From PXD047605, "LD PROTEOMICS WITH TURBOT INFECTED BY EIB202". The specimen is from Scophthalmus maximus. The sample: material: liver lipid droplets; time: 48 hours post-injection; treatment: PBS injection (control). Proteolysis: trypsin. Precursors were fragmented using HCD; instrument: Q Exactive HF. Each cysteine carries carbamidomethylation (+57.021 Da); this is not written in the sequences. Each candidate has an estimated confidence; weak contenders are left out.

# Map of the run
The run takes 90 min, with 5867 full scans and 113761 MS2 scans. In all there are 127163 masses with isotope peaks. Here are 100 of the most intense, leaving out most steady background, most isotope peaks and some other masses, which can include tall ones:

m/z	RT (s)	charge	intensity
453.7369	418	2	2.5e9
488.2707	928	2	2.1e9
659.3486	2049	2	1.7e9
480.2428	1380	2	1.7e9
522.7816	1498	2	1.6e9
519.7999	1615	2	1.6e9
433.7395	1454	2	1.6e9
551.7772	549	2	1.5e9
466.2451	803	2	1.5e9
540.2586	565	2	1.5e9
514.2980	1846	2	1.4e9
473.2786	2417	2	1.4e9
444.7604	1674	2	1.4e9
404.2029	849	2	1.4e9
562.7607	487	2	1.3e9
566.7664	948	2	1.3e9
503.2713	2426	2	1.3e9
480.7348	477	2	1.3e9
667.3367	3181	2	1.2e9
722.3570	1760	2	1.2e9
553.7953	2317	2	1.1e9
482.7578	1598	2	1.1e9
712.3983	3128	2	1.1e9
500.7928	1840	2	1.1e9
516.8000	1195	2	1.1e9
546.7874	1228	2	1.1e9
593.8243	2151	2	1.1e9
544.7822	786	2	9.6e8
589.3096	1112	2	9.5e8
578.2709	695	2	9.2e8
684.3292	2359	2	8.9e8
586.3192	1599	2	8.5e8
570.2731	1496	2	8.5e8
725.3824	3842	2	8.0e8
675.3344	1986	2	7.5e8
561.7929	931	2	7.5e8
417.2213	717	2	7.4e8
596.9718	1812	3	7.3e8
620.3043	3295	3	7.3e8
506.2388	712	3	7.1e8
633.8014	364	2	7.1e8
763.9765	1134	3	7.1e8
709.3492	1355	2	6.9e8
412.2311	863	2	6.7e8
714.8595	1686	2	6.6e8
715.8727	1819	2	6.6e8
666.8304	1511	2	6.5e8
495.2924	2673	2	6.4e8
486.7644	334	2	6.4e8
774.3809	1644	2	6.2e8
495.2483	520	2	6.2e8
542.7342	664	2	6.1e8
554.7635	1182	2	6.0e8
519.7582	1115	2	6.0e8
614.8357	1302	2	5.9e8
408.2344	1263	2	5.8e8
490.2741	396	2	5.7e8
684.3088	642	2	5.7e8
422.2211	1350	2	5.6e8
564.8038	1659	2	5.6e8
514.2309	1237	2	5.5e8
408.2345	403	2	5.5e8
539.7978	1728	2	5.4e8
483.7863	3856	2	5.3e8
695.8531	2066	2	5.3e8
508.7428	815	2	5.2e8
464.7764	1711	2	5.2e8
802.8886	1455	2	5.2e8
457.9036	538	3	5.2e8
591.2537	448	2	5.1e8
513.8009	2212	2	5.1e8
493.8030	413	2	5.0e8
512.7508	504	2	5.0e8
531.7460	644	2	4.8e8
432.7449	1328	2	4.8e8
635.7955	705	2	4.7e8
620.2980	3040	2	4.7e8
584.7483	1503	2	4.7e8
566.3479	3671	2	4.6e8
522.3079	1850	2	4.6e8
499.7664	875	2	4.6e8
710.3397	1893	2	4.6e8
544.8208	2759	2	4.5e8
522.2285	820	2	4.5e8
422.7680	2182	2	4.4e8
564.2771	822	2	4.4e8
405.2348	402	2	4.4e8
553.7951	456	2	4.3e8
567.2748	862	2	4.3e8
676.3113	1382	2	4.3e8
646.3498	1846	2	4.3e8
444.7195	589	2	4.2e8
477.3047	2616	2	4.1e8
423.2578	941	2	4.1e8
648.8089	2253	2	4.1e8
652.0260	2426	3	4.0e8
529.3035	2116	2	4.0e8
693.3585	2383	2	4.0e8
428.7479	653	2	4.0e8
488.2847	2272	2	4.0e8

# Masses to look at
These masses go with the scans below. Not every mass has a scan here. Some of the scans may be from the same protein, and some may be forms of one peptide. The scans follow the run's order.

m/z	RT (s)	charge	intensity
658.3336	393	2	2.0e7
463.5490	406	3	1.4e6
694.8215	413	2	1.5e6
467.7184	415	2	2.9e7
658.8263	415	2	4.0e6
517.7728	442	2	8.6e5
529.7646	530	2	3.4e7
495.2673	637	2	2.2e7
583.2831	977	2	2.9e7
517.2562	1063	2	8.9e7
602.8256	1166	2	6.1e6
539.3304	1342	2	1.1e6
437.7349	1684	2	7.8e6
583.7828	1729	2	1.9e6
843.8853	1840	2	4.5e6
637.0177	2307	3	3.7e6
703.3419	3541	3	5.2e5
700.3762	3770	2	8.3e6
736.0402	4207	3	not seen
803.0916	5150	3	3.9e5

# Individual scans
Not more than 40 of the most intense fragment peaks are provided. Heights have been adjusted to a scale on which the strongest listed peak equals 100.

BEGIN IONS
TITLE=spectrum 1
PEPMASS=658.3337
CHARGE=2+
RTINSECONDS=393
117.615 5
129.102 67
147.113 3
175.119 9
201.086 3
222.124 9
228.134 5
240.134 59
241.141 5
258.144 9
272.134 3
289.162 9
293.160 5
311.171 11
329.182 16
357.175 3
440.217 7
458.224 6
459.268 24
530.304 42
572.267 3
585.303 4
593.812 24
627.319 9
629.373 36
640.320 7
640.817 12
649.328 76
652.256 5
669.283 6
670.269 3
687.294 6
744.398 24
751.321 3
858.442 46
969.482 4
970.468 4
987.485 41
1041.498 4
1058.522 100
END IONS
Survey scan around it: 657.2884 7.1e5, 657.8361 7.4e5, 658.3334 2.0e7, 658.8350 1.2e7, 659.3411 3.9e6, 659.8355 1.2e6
Ion assignments:
m/z 175.119: y1
m/z 201.086: internal AE
m/z 228.134: internal LN
m/z 240.134: b2-H2O
m/z 258.144: b2
m/z 272.134: y2-NH3
m/z 289.162: y2
m/z 311.171: b3-H2O
m/z 329.182: b3
m/z 440.217: b4-H2O
m/z 458.224: b4
m/z 459.268: y4
m/z 530.304: y5
m/z 572.267: b5
m/z 585.303: y11-NH3++
m/z 593.812: y11++
m/z 629.373: y6
m/z 649.328: prec-H2O++
m/z 669.283: b6-H2O
m/z 670.269: b6-NH3
m/z 687.294: b6
m/z 744.398: y7
m/z 858.442: y8
m/z 969.482: y9-H2O
m/z 987.485: y9
m/z 1041.498: y10-NH3
m/z 1058.522: y10
Best candidate: EKAENDVAGLNR
Confidence in the match: high
From: a variant or close relative of Putative tropomyosin alpha-4 chain-like (tpm4a, A0A2U9C5N3)

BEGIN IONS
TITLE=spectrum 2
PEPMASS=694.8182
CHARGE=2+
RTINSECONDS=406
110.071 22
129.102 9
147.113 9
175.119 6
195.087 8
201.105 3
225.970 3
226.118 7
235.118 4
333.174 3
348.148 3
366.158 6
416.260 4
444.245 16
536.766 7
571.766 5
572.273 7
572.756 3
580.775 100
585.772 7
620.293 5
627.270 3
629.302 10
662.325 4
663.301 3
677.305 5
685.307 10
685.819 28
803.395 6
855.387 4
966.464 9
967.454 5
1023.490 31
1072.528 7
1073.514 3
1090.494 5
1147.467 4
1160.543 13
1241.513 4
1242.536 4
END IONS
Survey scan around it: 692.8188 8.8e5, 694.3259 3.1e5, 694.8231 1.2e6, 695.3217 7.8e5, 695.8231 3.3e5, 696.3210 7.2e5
Ion assignments:
m/z 110.071: immonium H
m/z 175.119: y1
m/z 195.087: internal HG
m/z 201.105: a2
m/z 235.118: internal PH
m/z 348.148: b3-H2O
m/z 366.158: b3
m/z 571.766: y10-H2O++
m/z 572.273: y10-H2O++ isotope
m/z 580.775: y10++
m/z 620.293: y11-H2O++
m/z 629.302: y11++
m/z 685.819: prec-H2O++
m/z 803.395: y7
m/z 966.464: y8
m/z 1023.490: y9
m/z 1160.543: y10
Best candidate: MPHGYNTQVGER
Confidence in the match: fairly high
From: Iron-sulfur clusters transporter ABCB7, mitochondrial (ABCB7, A0A8D3EE16)

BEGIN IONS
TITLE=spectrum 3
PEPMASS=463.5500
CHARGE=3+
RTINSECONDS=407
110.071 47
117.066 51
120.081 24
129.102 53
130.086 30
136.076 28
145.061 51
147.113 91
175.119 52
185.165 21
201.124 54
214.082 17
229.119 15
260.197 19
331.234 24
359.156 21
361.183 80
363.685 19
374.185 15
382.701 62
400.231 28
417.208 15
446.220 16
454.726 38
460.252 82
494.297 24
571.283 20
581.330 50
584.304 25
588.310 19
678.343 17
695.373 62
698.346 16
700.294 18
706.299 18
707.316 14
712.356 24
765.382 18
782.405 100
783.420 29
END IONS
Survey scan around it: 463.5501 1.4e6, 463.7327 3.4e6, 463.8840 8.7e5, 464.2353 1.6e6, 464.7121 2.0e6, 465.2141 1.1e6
Ion assignments:
m/z 110.071: immonium H
m/z 136.076: immonium Y
m/z 175.119: y1
m/z 361.183: y3
m/z 460.252: y4
m/z 571.283: y5-NH3
m/z 588.310: y5
m/z 700.294: b6
Best candidate: MPHGYNTQVGER
Confidence in the match: fairly high
From: Iron-sulfur clusters transporter ABCB7, mitochondrial (ABCB7, A0A8D3EE16)
Apparently also in the isolation window: GSSNSYAIK, 2+, precursor 463.73. Ions: b2 145.061, y1 147.113, y2 260.197, y3 331.234, y4 494.297, y5 581.330, y6 695.373, y7 782.405

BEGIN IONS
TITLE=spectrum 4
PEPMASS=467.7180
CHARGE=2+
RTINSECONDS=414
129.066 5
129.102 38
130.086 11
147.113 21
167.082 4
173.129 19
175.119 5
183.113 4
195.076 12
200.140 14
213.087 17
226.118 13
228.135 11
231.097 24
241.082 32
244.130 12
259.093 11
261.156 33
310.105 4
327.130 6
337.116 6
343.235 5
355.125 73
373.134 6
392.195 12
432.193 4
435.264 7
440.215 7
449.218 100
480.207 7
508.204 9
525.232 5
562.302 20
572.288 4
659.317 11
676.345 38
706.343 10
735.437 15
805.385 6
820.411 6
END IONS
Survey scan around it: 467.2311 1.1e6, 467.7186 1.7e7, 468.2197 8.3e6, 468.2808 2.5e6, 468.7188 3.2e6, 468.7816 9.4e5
Ion assignments:
m/z 129.102: y1-H2O
m/z 130.086: y1-NH3
m/z 147.113: y1
m/z 200.140: internal NL-CO
m/z 228.135: internal NL
m/z 231.097: a2
m/z 241.082: b2-H2O
m/z 244.130: y2-NH3
m/z 259.093: b2
m/z 261.156: y2
m/z 355.125: b3-H2O
m/z 373.134: b3
m/z 392.195: y3
m/z 432.193: y4-NH3
m/z 449.218: y4
m/z 525.232: b5-H2O
m/z 562.302: y5
m/z 659.317: y6-NH3
m/z 676.345: y6
m/z 805.385: y7
Best candidate: EENLGMNK
Confidence in the match: high
From: Putative tropomyosin alpha-4 chain-like (tpm4a, A0A2U9C5N3)

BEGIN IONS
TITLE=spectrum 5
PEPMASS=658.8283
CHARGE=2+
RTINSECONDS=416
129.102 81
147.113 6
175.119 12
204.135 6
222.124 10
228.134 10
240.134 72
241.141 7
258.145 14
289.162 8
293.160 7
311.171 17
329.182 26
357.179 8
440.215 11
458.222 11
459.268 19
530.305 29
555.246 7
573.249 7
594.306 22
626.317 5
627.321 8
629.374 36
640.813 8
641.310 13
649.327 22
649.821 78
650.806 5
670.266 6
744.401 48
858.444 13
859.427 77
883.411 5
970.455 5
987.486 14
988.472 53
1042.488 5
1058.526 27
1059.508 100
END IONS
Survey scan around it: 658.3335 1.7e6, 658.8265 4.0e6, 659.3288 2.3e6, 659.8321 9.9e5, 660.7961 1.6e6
Relative to scan 1, the neutral mass is about 0.99 Da heavier. The peaks in common include that scan's b3, b4, y1, y2, y4, y5, y6 and y7. Shifted by that mass, divided by the ion's charge: scan 1's b5 to 573.249, y8 to 859.427, y9 to 988.472, y10 to 1059.508, y11++ to 594.306.
Ion assignments:
m/z 175.119: y1
m/z 228.134: internal LN
m/z 240.134: b2-H2O
m/z 258.145: b2
m/z 289.162: y2
m/z 311.171: b3-H2O
m/z 329.182: b3
m/z 440.215: b4-H2O
m/z 458.222: b4
m/z 459.268: y4
m/z 530.305: y5
m/z 555.246: b5-H2O
m/z 573.249: b5
m/z 594.306: y11++
m/z 629.374: y6
m/z 649.821: prec-H2O++
m/z 670.266: b6-H2O
m/z 744.401: y7
m/z 859.427: y8
m/z 970.455: y9-H2O
m/z 988.472: y9
m/z 1042.488: y10-NH3
m/z 1059.508: y10
Best candidate: EKAEN[Deamidated]DVAGLNR
Confidence in the match: high
From: a variant or close relative of Putative tropomyosin alpha-4 chain-like (tpm4a, A0A2U9C5N3)

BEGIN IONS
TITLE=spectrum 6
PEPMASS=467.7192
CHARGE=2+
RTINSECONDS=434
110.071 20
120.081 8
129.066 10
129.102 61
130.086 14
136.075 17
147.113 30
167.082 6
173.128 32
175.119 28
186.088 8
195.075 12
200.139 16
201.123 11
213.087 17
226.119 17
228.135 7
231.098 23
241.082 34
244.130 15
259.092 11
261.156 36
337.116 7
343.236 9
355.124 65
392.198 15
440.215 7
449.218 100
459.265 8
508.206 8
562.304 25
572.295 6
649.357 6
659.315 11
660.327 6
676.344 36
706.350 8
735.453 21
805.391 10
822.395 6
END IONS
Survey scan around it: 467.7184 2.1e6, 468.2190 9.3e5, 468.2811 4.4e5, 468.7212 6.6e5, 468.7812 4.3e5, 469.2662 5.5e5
The same precursor as scan 4 and at about the same time. Shared peaks include that scan's b2, y1, y2, y3, y4, y5, y6 and y7.
Ion assignments:
m/z 129.102: y1-H2O
m/z 130.086: y1-NH3
m/z 147.113: y1
m/z 200.139: internal NL-CO
m/z 228.135: internal NL
m/z 231.098: a2
m/z 241.082: b2-H2O
m/z 244.130: y2-NH3
m/z 259.092: b2
m/z 261.156: y2
m/z 355.124: b3-H2O
m/z 392.198: y3
m/z 449.218: y4
m/z 562.304: y5
m/z 659.315: y6-NH3
m/z 676.344: y6
m/z 805.391: y7
Best candidate: EENLGMNK
Confidence in the match: high
From: Putative tropomyosin alpha-4 chain-like (tpm4a, A0A2U9C5N3)

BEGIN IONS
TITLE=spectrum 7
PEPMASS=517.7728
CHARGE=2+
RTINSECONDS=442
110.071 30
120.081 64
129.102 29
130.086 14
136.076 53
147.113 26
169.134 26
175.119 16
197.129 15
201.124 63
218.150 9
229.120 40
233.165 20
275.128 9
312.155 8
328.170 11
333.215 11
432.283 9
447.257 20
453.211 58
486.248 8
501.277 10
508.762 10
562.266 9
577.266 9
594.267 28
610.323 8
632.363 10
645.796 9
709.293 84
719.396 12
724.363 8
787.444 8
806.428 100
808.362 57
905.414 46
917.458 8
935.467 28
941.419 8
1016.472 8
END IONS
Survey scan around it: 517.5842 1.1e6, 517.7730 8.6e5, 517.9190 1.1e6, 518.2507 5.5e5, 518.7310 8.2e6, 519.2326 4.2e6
Ion assignments:
m/z 129.102: y1-H2O
m/z 130.086: y1-NH3
m/z 147.113: y1
m/z 201.124: a2
m/z 229.120: b2
m/z 333.215: y3
m/z 432.283: y4
m/z 632.363: y6
m/z 719.396: y7
m/z 806.428: y8
m/z 917.458: y9-H2O
m/z 935.467: y9
Best candidate: VESSAEVSVK
Confidence in the match: high
From: Uncharacterized protein (F2P81_006201, A0A6A4TCQ9)
Apparently also in the isolation window: MPVDTACSR, 2+, precursor 518.73. Ions: y1 175.119, b3 328.170, y5 594.267, y6 709.293, y7 808.362, y8 905.414

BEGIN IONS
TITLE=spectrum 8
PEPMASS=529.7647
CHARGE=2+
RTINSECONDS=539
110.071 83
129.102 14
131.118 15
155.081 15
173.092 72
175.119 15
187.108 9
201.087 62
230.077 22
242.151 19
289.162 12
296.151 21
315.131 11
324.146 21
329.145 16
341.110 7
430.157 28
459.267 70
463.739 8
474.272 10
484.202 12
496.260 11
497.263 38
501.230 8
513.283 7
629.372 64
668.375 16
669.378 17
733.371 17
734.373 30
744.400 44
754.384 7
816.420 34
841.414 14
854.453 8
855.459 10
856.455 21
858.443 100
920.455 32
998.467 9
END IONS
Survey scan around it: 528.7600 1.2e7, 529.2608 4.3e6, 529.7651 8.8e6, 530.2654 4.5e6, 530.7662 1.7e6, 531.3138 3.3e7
Against scan 1, the neutral mass is about 257.14 Da lighter. Shared peaks include that scan's y1, y2, y4, y6, y7 and y8. Shifted by that mass: that scan's b4 to 201.087 (b2 here), b5 to 315.131 (b3 here), b6 to 430.157 (b4 here).
Ion assignments:
m/z 173.092: a2
m/z 175.119: y1
m/z 201.087: b2
m/z 230.077: internal ND
m/z 242.151: internal AGL
m/z 289.162: y2
m/z 315.131: b3
m/z 329.145: internal NDV
m/z 430.157: b4
m/z 459.267: y4
m/z 513.283: y5-NH3
m/z 629.372: y6
m/z 744.400: y7
m/z 841.414: y8-NH3
m/z 858.443: y8
Best candidate: AENDVAGLNR
Confidence in the match: high
From: Putative tropomyosin alpha-4 chain-like (tpm4a, A0A2U9C5N3)

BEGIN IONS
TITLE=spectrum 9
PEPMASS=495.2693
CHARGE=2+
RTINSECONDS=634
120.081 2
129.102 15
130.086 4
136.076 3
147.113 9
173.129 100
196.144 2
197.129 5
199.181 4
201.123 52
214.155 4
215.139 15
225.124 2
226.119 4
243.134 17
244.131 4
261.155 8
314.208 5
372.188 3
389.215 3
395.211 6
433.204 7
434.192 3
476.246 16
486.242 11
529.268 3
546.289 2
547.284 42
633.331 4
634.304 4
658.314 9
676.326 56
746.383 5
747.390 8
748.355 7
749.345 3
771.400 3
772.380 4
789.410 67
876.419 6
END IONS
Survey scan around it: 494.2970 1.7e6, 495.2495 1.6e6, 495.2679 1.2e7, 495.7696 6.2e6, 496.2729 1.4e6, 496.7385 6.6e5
Ion assignments:
m/z 129.102: y1-H2O
m/z 130.086: y1-NH3
m/z 147.113: y1
m/z 173.129: a2
m/z 201.123: b2
m/z 215.139: internal LE-CO
m/z 225.124: internal LE-H2O
m/z 243.134: internal LE
m/z 244.131: y2-H2O
m/z 314.208: b3
m/z 395.211: y6++
m/z 529.268: y4-H2O
m/z 547.284: y4
m/z 658.314: y5-H2O
m/z 676.326: y5
m/z 771.400: y6-H2O
m/z 772.380: y6-NH3
m/z 789.410: y6
Best candidate: SLLEERDK
Confidence in the match: high
From: Leucine-rich repeat and coiled-coil domain-containing protein 1 (F2P81_000400, A0A6A4TJ23)

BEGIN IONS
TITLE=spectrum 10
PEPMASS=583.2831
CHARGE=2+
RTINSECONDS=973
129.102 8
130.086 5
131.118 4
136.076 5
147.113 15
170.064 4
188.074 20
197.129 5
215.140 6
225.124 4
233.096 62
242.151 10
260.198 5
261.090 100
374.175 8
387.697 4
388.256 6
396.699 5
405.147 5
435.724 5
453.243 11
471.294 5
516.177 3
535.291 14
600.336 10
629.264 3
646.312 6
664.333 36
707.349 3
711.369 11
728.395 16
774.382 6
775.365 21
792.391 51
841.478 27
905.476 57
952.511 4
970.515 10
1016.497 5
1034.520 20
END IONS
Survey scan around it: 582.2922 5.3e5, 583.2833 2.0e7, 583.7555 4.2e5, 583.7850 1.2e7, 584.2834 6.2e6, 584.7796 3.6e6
Ion assignments:
m/z 129.102: y1-H2O
m/z 130.086: y1-NH3
m/z 147.113: y1
m/z 233.096: a2
m/z 242.151: internal IQ
m/z 260.198: y2
m/z 261.090: b2
m/z 374.175: b3
m/z 387.697: y6-H2O++
m/z 388.256: y3
m/z 396.699: y6++
m/z 405.147: internal QEM[Oxidation]
m/z 453.243: y7++
m/z 471.294: y4-CH4SO
m/z 535.291: y4
m/z 600.336: y5-CH4SO
m/z 664.333: y5
m/z 728.395: y6-CH4SO
m/z 774.382: y6-H2O
m/z 775.365: y6-NH3
m/z 792.391: y6
m/z 841.478: y7-CH4SO
m/z 905.476: y7
m/z 970.515: y8-CH4SO
m/z 1034.520: y8
Best candidate: MEIQEM[Oxidation]QLK
Confidence in the match: high
From: Putative tropomyosin alpha-4 chain-like (tpm4a, A0A2U9C5N3)

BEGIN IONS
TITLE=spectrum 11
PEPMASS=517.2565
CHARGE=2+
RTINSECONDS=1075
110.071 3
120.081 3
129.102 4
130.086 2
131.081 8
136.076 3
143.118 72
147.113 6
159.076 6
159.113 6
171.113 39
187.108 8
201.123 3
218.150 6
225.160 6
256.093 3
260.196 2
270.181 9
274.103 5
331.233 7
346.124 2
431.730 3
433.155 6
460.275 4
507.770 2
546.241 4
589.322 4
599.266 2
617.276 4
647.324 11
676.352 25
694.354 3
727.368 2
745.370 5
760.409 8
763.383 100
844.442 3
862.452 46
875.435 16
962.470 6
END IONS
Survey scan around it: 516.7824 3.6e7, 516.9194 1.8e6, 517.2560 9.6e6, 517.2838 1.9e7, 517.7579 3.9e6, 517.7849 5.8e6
Ion assignments:
m/z 129.102: y1-H2O
m/z 130.086: y1-NH3
m/z 131.081: a2
m/z 147.113: y1
m/z 159.076: b2
m/z 256.093: b3-H2O
m/z 260.196: y2
m/z 274.103: b3
m/z 647.324: y5
m/z 760.409: y6
m/z 875.435: y7
m/z 962.470: y8
Best candidate: ASDLEEELK
Confidence in the match: high
From: Putative tropomyosin alpha-4 chain-like (tpm4a, A0A2U9C5N3)
Apparently also in the isolation window: GLVSSEELAK, 2+, precursor 516.78. Ions: b2 171.113, y2 218.150, b3 270.181, y3 331.233, y4 460.275, y5 589.322, y6 676.352, y7 763.383, y8 862.452

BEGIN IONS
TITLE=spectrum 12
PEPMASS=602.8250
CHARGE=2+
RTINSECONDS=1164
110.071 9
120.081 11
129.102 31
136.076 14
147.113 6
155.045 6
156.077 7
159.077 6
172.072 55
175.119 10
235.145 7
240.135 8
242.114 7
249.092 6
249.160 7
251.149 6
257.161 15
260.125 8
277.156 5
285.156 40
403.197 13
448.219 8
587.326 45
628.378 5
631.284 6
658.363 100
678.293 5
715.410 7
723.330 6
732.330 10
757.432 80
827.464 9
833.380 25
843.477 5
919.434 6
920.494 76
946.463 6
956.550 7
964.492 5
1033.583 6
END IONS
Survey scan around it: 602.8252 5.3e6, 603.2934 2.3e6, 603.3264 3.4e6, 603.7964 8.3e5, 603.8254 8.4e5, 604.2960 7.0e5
Ion assignments:
m/z 136.076: immonium Y
m/z 155.045: b2-NH3
m/z 172.072: b2
m/z 175.119: y1
m/z 249.160: internal IY-CO
m/z 257.161: a3
m/z 277.156: internal IY
m/z 285.156: b3
m/z 448.219: b4
m/z 587.326: y5
m/z 658.363: y6
m/z 757.432: y7
m/z 920.494: y8
m/z 1033.583: y9
Best candidate: GNIYVAGQNIR
Confidence in the match: high
From: Iron-sulfur clusters transporter ABCB7, mitochondrial (ABCB7, A0A8D3EE16)

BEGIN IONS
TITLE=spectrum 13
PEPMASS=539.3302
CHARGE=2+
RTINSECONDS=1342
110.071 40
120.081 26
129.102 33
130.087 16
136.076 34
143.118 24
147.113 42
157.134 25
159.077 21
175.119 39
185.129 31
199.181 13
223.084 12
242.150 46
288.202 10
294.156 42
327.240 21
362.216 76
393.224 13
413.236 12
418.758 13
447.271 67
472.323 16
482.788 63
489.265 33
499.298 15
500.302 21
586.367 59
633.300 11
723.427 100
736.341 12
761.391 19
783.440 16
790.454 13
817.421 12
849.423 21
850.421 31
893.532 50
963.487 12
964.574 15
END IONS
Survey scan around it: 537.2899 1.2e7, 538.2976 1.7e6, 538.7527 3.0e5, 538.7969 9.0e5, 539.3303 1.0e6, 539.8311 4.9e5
Ion assignments:
m/z 110.071: immonium H
m/z 157.134: a2
m/z 175.119: y1
m/z 185.129: b2
m/z 242.150: b3
m/z 288.202: y2
m/z 362.216: y6++
m/z 418.758: y7++
m/z 447.271: y8++
m/z 472.323: y4
m/z 482.788: y9++
m/z 586.367: y5
m/z 723.427: y6
m/z 790.454: b8
m/z 893.532: y8
m/z 964.574: y9
Best candidate: LAGIHNAILR
Confidence in the match: high
From: Iron-sulfur clusters transporter ABCB7, mitochondrial (ABCB7, A0A8D3EE16)

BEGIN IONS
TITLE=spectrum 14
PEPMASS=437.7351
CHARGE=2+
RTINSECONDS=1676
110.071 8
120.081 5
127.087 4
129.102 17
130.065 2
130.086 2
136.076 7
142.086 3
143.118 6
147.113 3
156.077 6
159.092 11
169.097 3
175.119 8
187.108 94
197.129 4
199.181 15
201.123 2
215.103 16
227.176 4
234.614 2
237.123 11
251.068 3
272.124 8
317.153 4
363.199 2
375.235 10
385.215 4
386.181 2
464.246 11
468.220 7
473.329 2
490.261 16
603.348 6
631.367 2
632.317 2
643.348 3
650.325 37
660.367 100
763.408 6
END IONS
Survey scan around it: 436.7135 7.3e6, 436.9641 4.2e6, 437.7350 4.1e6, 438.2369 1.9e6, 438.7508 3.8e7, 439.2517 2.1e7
Ion assignments:
m/z 175.119: y1
m/z 187.108: a2
m/z 201.123: internal SL
m/z 215.103: b2
m/z 237.123: y4-NH3++
m/z 272.124: b3
m/z 375.235: y3
m/z 490.261: y4
m/z 603.348: y5
m/z 660.367: y6
Best candidate: DVGLDSLR
Confidence in the match: high
From: Iron-sulfur clusters transporter ABCB7, mitochondrial (ABCB7, A0A8D3EE16)

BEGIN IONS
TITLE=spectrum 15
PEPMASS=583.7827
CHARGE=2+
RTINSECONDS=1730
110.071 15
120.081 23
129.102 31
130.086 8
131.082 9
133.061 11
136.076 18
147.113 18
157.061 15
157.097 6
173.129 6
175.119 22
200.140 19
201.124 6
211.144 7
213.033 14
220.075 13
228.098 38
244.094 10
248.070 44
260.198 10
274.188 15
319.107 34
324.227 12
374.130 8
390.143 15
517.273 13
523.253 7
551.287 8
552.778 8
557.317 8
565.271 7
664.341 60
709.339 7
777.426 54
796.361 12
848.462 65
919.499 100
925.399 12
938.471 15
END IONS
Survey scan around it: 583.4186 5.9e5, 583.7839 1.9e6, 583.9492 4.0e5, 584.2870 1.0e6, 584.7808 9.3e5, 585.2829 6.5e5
Ion assignments:
m/z 120.081: immonium F
m/z 175.119: y1
m/z 220.075: a2
m/z 244.094: internal NE
m/z 248.070: b2
m/z 274.188: y2
m/z 319.107: b3
m/z 390.143: b4
m/z 517.273: y4
m/z 664.341: y5
m/z 777.426: y6
m/z 848.462: y7
m/z 919.499: y8
Best candidate: SCAALFNEVR
Confidence in the match: high
From: Iron-sulfur clusters transporter ABCB7, mitochondrial (ABCB7, A0A8D3EE16)

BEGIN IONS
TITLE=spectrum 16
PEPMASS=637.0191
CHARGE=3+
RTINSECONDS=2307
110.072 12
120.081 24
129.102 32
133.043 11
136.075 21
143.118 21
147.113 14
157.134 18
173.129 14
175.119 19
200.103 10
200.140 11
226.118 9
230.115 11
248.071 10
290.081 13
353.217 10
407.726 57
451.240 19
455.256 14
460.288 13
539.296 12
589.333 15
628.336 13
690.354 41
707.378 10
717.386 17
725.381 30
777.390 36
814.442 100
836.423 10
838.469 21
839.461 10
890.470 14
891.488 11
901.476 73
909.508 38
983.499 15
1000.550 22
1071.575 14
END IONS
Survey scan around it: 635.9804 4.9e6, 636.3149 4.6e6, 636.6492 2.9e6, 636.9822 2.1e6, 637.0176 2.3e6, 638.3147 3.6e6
Ion assignments:
m/z 175.119: y1
m/z 226.118: internal PQ
m/z 353.217: internal LAPA
m/z 407.726: y7++
m/z 451.240: y8++
m/z 455.256: b9++
m/z 460.288: y4
m/z 539.296: b11-H2O++
m/z 589.333: y5
m/z 707.378: b7-H2O
m/z 717.386: y6
m/z 725.381: b7
m/z 814.442: y7
m/z 838.469: b8
m/z 891.488: b9-H2O
m/z 901.476: y8
m/z 909.508: b9
m/z 1000.550: y9
m/z 1071.575: y10
Best candidate: EKDLAPALAVSPQEATIR
Confidence in the match: high
From: Iron-sulfur clusters transporter ABCB7, mitochondrial (ABCB7, A0A8D3EE16)

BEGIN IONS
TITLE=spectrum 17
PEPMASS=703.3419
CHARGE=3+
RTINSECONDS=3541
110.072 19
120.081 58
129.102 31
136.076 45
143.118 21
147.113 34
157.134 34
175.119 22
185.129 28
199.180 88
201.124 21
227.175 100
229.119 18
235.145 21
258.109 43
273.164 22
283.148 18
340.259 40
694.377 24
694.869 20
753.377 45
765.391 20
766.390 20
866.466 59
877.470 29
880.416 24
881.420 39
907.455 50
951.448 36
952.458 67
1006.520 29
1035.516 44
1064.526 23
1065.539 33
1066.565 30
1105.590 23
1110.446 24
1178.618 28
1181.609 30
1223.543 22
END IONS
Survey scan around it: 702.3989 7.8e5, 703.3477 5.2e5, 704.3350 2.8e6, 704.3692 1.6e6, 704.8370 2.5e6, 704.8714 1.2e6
Ion assignments:
m/z 129.102: y1-H2O
m/z 136.076: immonium Y
m/z 147.113: y1
m/z 258.109: internal EAG
m/z 753.377: y6
m/z 866.466: y7
m/z 952.458: y18-H2O++
m/z 1066.565: y9
m/z 1181.609: y10
Best candidate: ADNEAGNAAIDSLLNYETVK
Confidence in the match: fairly high
From: Iron-sulfur clusters transporter ABCB7, mitochondrial (ABCB7, A0A8D3EE16)

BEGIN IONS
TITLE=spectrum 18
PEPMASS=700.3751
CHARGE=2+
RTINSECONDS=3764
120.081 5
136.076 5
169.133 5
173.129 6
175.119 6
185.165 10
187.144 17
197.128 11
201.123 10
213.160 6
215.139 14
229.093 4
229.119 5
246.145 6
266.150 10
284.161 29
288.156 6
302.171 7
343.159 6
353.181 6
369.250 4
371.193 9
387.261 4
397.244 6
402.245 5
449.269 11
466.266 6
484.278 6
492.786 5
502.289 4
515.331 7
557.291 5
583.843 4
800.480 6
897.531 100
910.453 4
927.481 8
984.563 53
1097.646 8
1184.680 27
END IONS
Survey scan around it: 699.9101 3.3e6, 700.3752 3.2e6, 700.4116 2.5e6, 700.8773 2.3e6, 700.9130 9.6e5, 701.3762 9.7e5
Ion assignments:
m/z 185.165: a2
m/z 213.160: b2
m/z 229.119: y2-NH3
m/z 246.145: y2
m/z 343.159: y3-NH3
m/z 557.291: b5
m/z 910.453: b8-NH3
m/z 927.481: b8
Best candidate: VLDQTLQELNNL
Confidence in the match: fairly high
From: Putative tropomyosin alpha-4 chain-like (tpm4a, A0A2U9C5N3)
Apparently also in the isolation window: LTSLSPVWLQVR, 2+, precursor 699.91. Ions: y1 175.119, b2 215.139, b3 302.171, y3 402.245, b5 502.289, y4 515.331, y6 800.480, y7 897.531, y8 984.563, y9 1097.646, y10 1184.680

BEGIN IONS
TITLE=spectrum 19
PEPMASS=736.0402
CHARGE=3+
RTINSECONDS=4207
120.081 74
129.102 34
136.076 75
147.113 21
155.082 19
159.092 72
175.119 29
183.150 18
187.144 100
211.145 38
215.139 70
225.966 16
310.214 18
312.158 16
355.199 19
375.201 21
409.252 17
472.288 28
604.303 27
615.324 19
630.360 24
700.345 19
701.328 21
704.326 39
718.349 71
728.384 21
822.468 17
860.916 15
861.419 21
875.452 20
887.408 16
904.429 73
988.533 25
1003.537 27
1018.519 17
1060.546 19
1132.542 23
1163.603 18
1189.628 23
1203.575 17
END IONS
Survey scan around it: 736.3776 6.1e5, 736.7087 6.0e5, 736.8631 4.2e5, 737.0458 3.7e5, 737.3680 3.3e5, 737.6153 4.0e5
Ion assignments:
m/z 129.102: y1-H2O
m/z 136.076: immonium Y
m/z 147.113: y1
m/z 155.082: internal PG
m/z 159.092: immonium W
m/z 187.144: a2
m/z 215.139: b2
m/z 310.214: b3-H2O
m/z 355.199: internal PGSL
m/z 375.201: y3
m/z 604.303: y5
m/z 700.345: y6-H2O
m/z 701.328: y6-NH3
m/z 718.349: y6
m/z 822.468: b9-H2O
m/z 860.916: y15++
m/z 861.419: y15++ isotope
m/z 887.408: y7-NH3
m/z 904.429: y7
m/z 1003.537: b10
m/z 1132.542: y9
m/z 1203.575: y10
Best candidate: TLLGTPGSLYADLWNTQNNK
Confidence in the match: high
From: Iron-sulfur clusters transporter ABCB7, mitochondrial (ABCB7, A0A8D3EE16)

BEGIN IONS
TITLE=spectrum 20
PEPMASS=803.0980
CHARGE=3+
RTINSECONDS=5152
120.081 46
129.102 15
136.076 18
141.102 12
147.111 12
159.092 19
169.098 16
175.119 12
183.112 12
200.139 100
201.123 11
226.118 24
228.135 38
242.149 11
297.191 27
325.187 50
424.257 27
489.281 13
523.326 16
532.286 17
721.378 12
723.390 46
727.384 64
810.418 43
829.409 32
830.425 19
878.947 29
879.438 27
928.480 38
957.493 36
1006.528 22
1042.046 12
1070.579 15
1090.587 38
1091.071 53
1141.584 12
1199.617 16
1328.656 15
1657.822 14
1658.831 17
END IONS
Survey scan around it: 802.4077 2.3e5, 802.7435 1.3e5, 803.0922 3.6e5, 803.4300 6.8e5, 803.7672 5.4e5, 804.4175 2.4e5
Ion assignments:
m/z 120.081: immonium F
m/z 141.102: internal PA-CO
m/z 169.098: internal PA
m/z 175.119: y1
m/z 183.112: internal SL-H2O
m/z 200.139: a2
m/z 201.123: internal SL
m/z 226.118: internal PAG
m/z 228.135: b2
m/z 297.191: a3
m/z 325.187: b3
m/z 424.257: internal PAGVV
m/z 489.281: y5
m/z 523.326: internal PAGVVV
m/z 721.378: y13++
m/z 723.390: y7
m/z 727.384: y21+++
m/z 810.418: y8
m/z 829.409: y15++
m/z 878.947: y16++
m/z 928.480: y17++
m/z 957.493: y9
m/z 1006.528: y19++
m/z 1042.046: y20++
m/z 1070.579: y10
m/z 1199.617: y11
m/z 1328.656: y12
m/z 1657.822: y15
m/z 1658.831: y15 isotope
Best candidate: NLPAGVVVSELEELFSPHGSLGR
Confidence in the match: fairly high
From: Probable RNA-binding protein 19 (F2P81_013883, A0A6A4SKS9)

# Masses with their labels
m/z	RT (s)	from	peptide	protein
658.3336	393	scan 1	EKAENDVAGLNR	a variant or close relative of tpm4a
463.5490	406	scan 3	MPHGYNTQVGER	ABCB7
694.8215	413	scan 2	MPHGYNTQVGER	ABCB7
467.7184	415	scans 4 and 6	EENLGMNK	tpm4a
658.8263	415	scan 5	EKAEN[Deamidated]DVAGLNR	a variant or close relative of tpm4a
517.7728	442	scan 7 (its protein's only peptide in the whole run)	VESSAEVSVK	Uncharacterized protein (A0A6A4TCQ9) (rests on one peptide)
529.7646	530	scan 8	AENDVAGLNR	tpm4a
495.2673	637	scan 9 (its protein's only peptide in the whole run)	SLLEERDK	Leucine-rich repeat and coiled-coil domain-containing protein 1 (A0A6A4TJ23) (rests on one peptide)
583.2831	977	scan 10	MEIQEM[Oxidation]QLK	tpm4a
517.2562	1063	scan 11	ASDLEEELK	tpm4a
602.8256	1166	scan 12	GNIYVAGQNIR	ABCB7
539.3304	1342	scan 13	LAGIHNAILR	ABCB7
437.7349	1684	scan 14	DVGLDSLR	ABCB7
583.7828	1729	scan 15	SCAALFNEVR	ABCB7
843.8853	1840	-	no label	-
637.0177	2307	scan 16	EKDLAPALAVSPQEATIR	ABCB7
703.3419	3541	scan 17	ADNEAGNAAIDSLLNYETVK	ABCB7
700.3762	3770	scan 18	VLDQTLQELNNL	tpm4a
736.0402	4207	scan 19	TLLGTPGSLYADLWNTQNNK	ABCB7
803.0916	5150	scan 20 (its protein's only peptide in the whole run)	NLPAGVVVSELEELFSPHGSLGR	Probable RNA-binding protein 19 (A0A6A4SKS9) (rests on one peptide)

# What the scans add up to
- Scans 1, 4, 5, 6, 8, 10, 11 and 18: 6 peptides of Putative tropomyosin alpha-4 chain-like (tpm4a, A0A2U9C5N3) or of its close relatives.
- Scans 2, 3, 12, 13, 14, 15, 16, 17 and 19: 8 peptides of Iron-sulfur clusters transporter ABCB7, mitochondrial (ABCB7, A0A8D3EE16). These scans cover residues 198-207, 322-341, 453-470, 524-542, 581-602 and 689-708 of its 750 residues.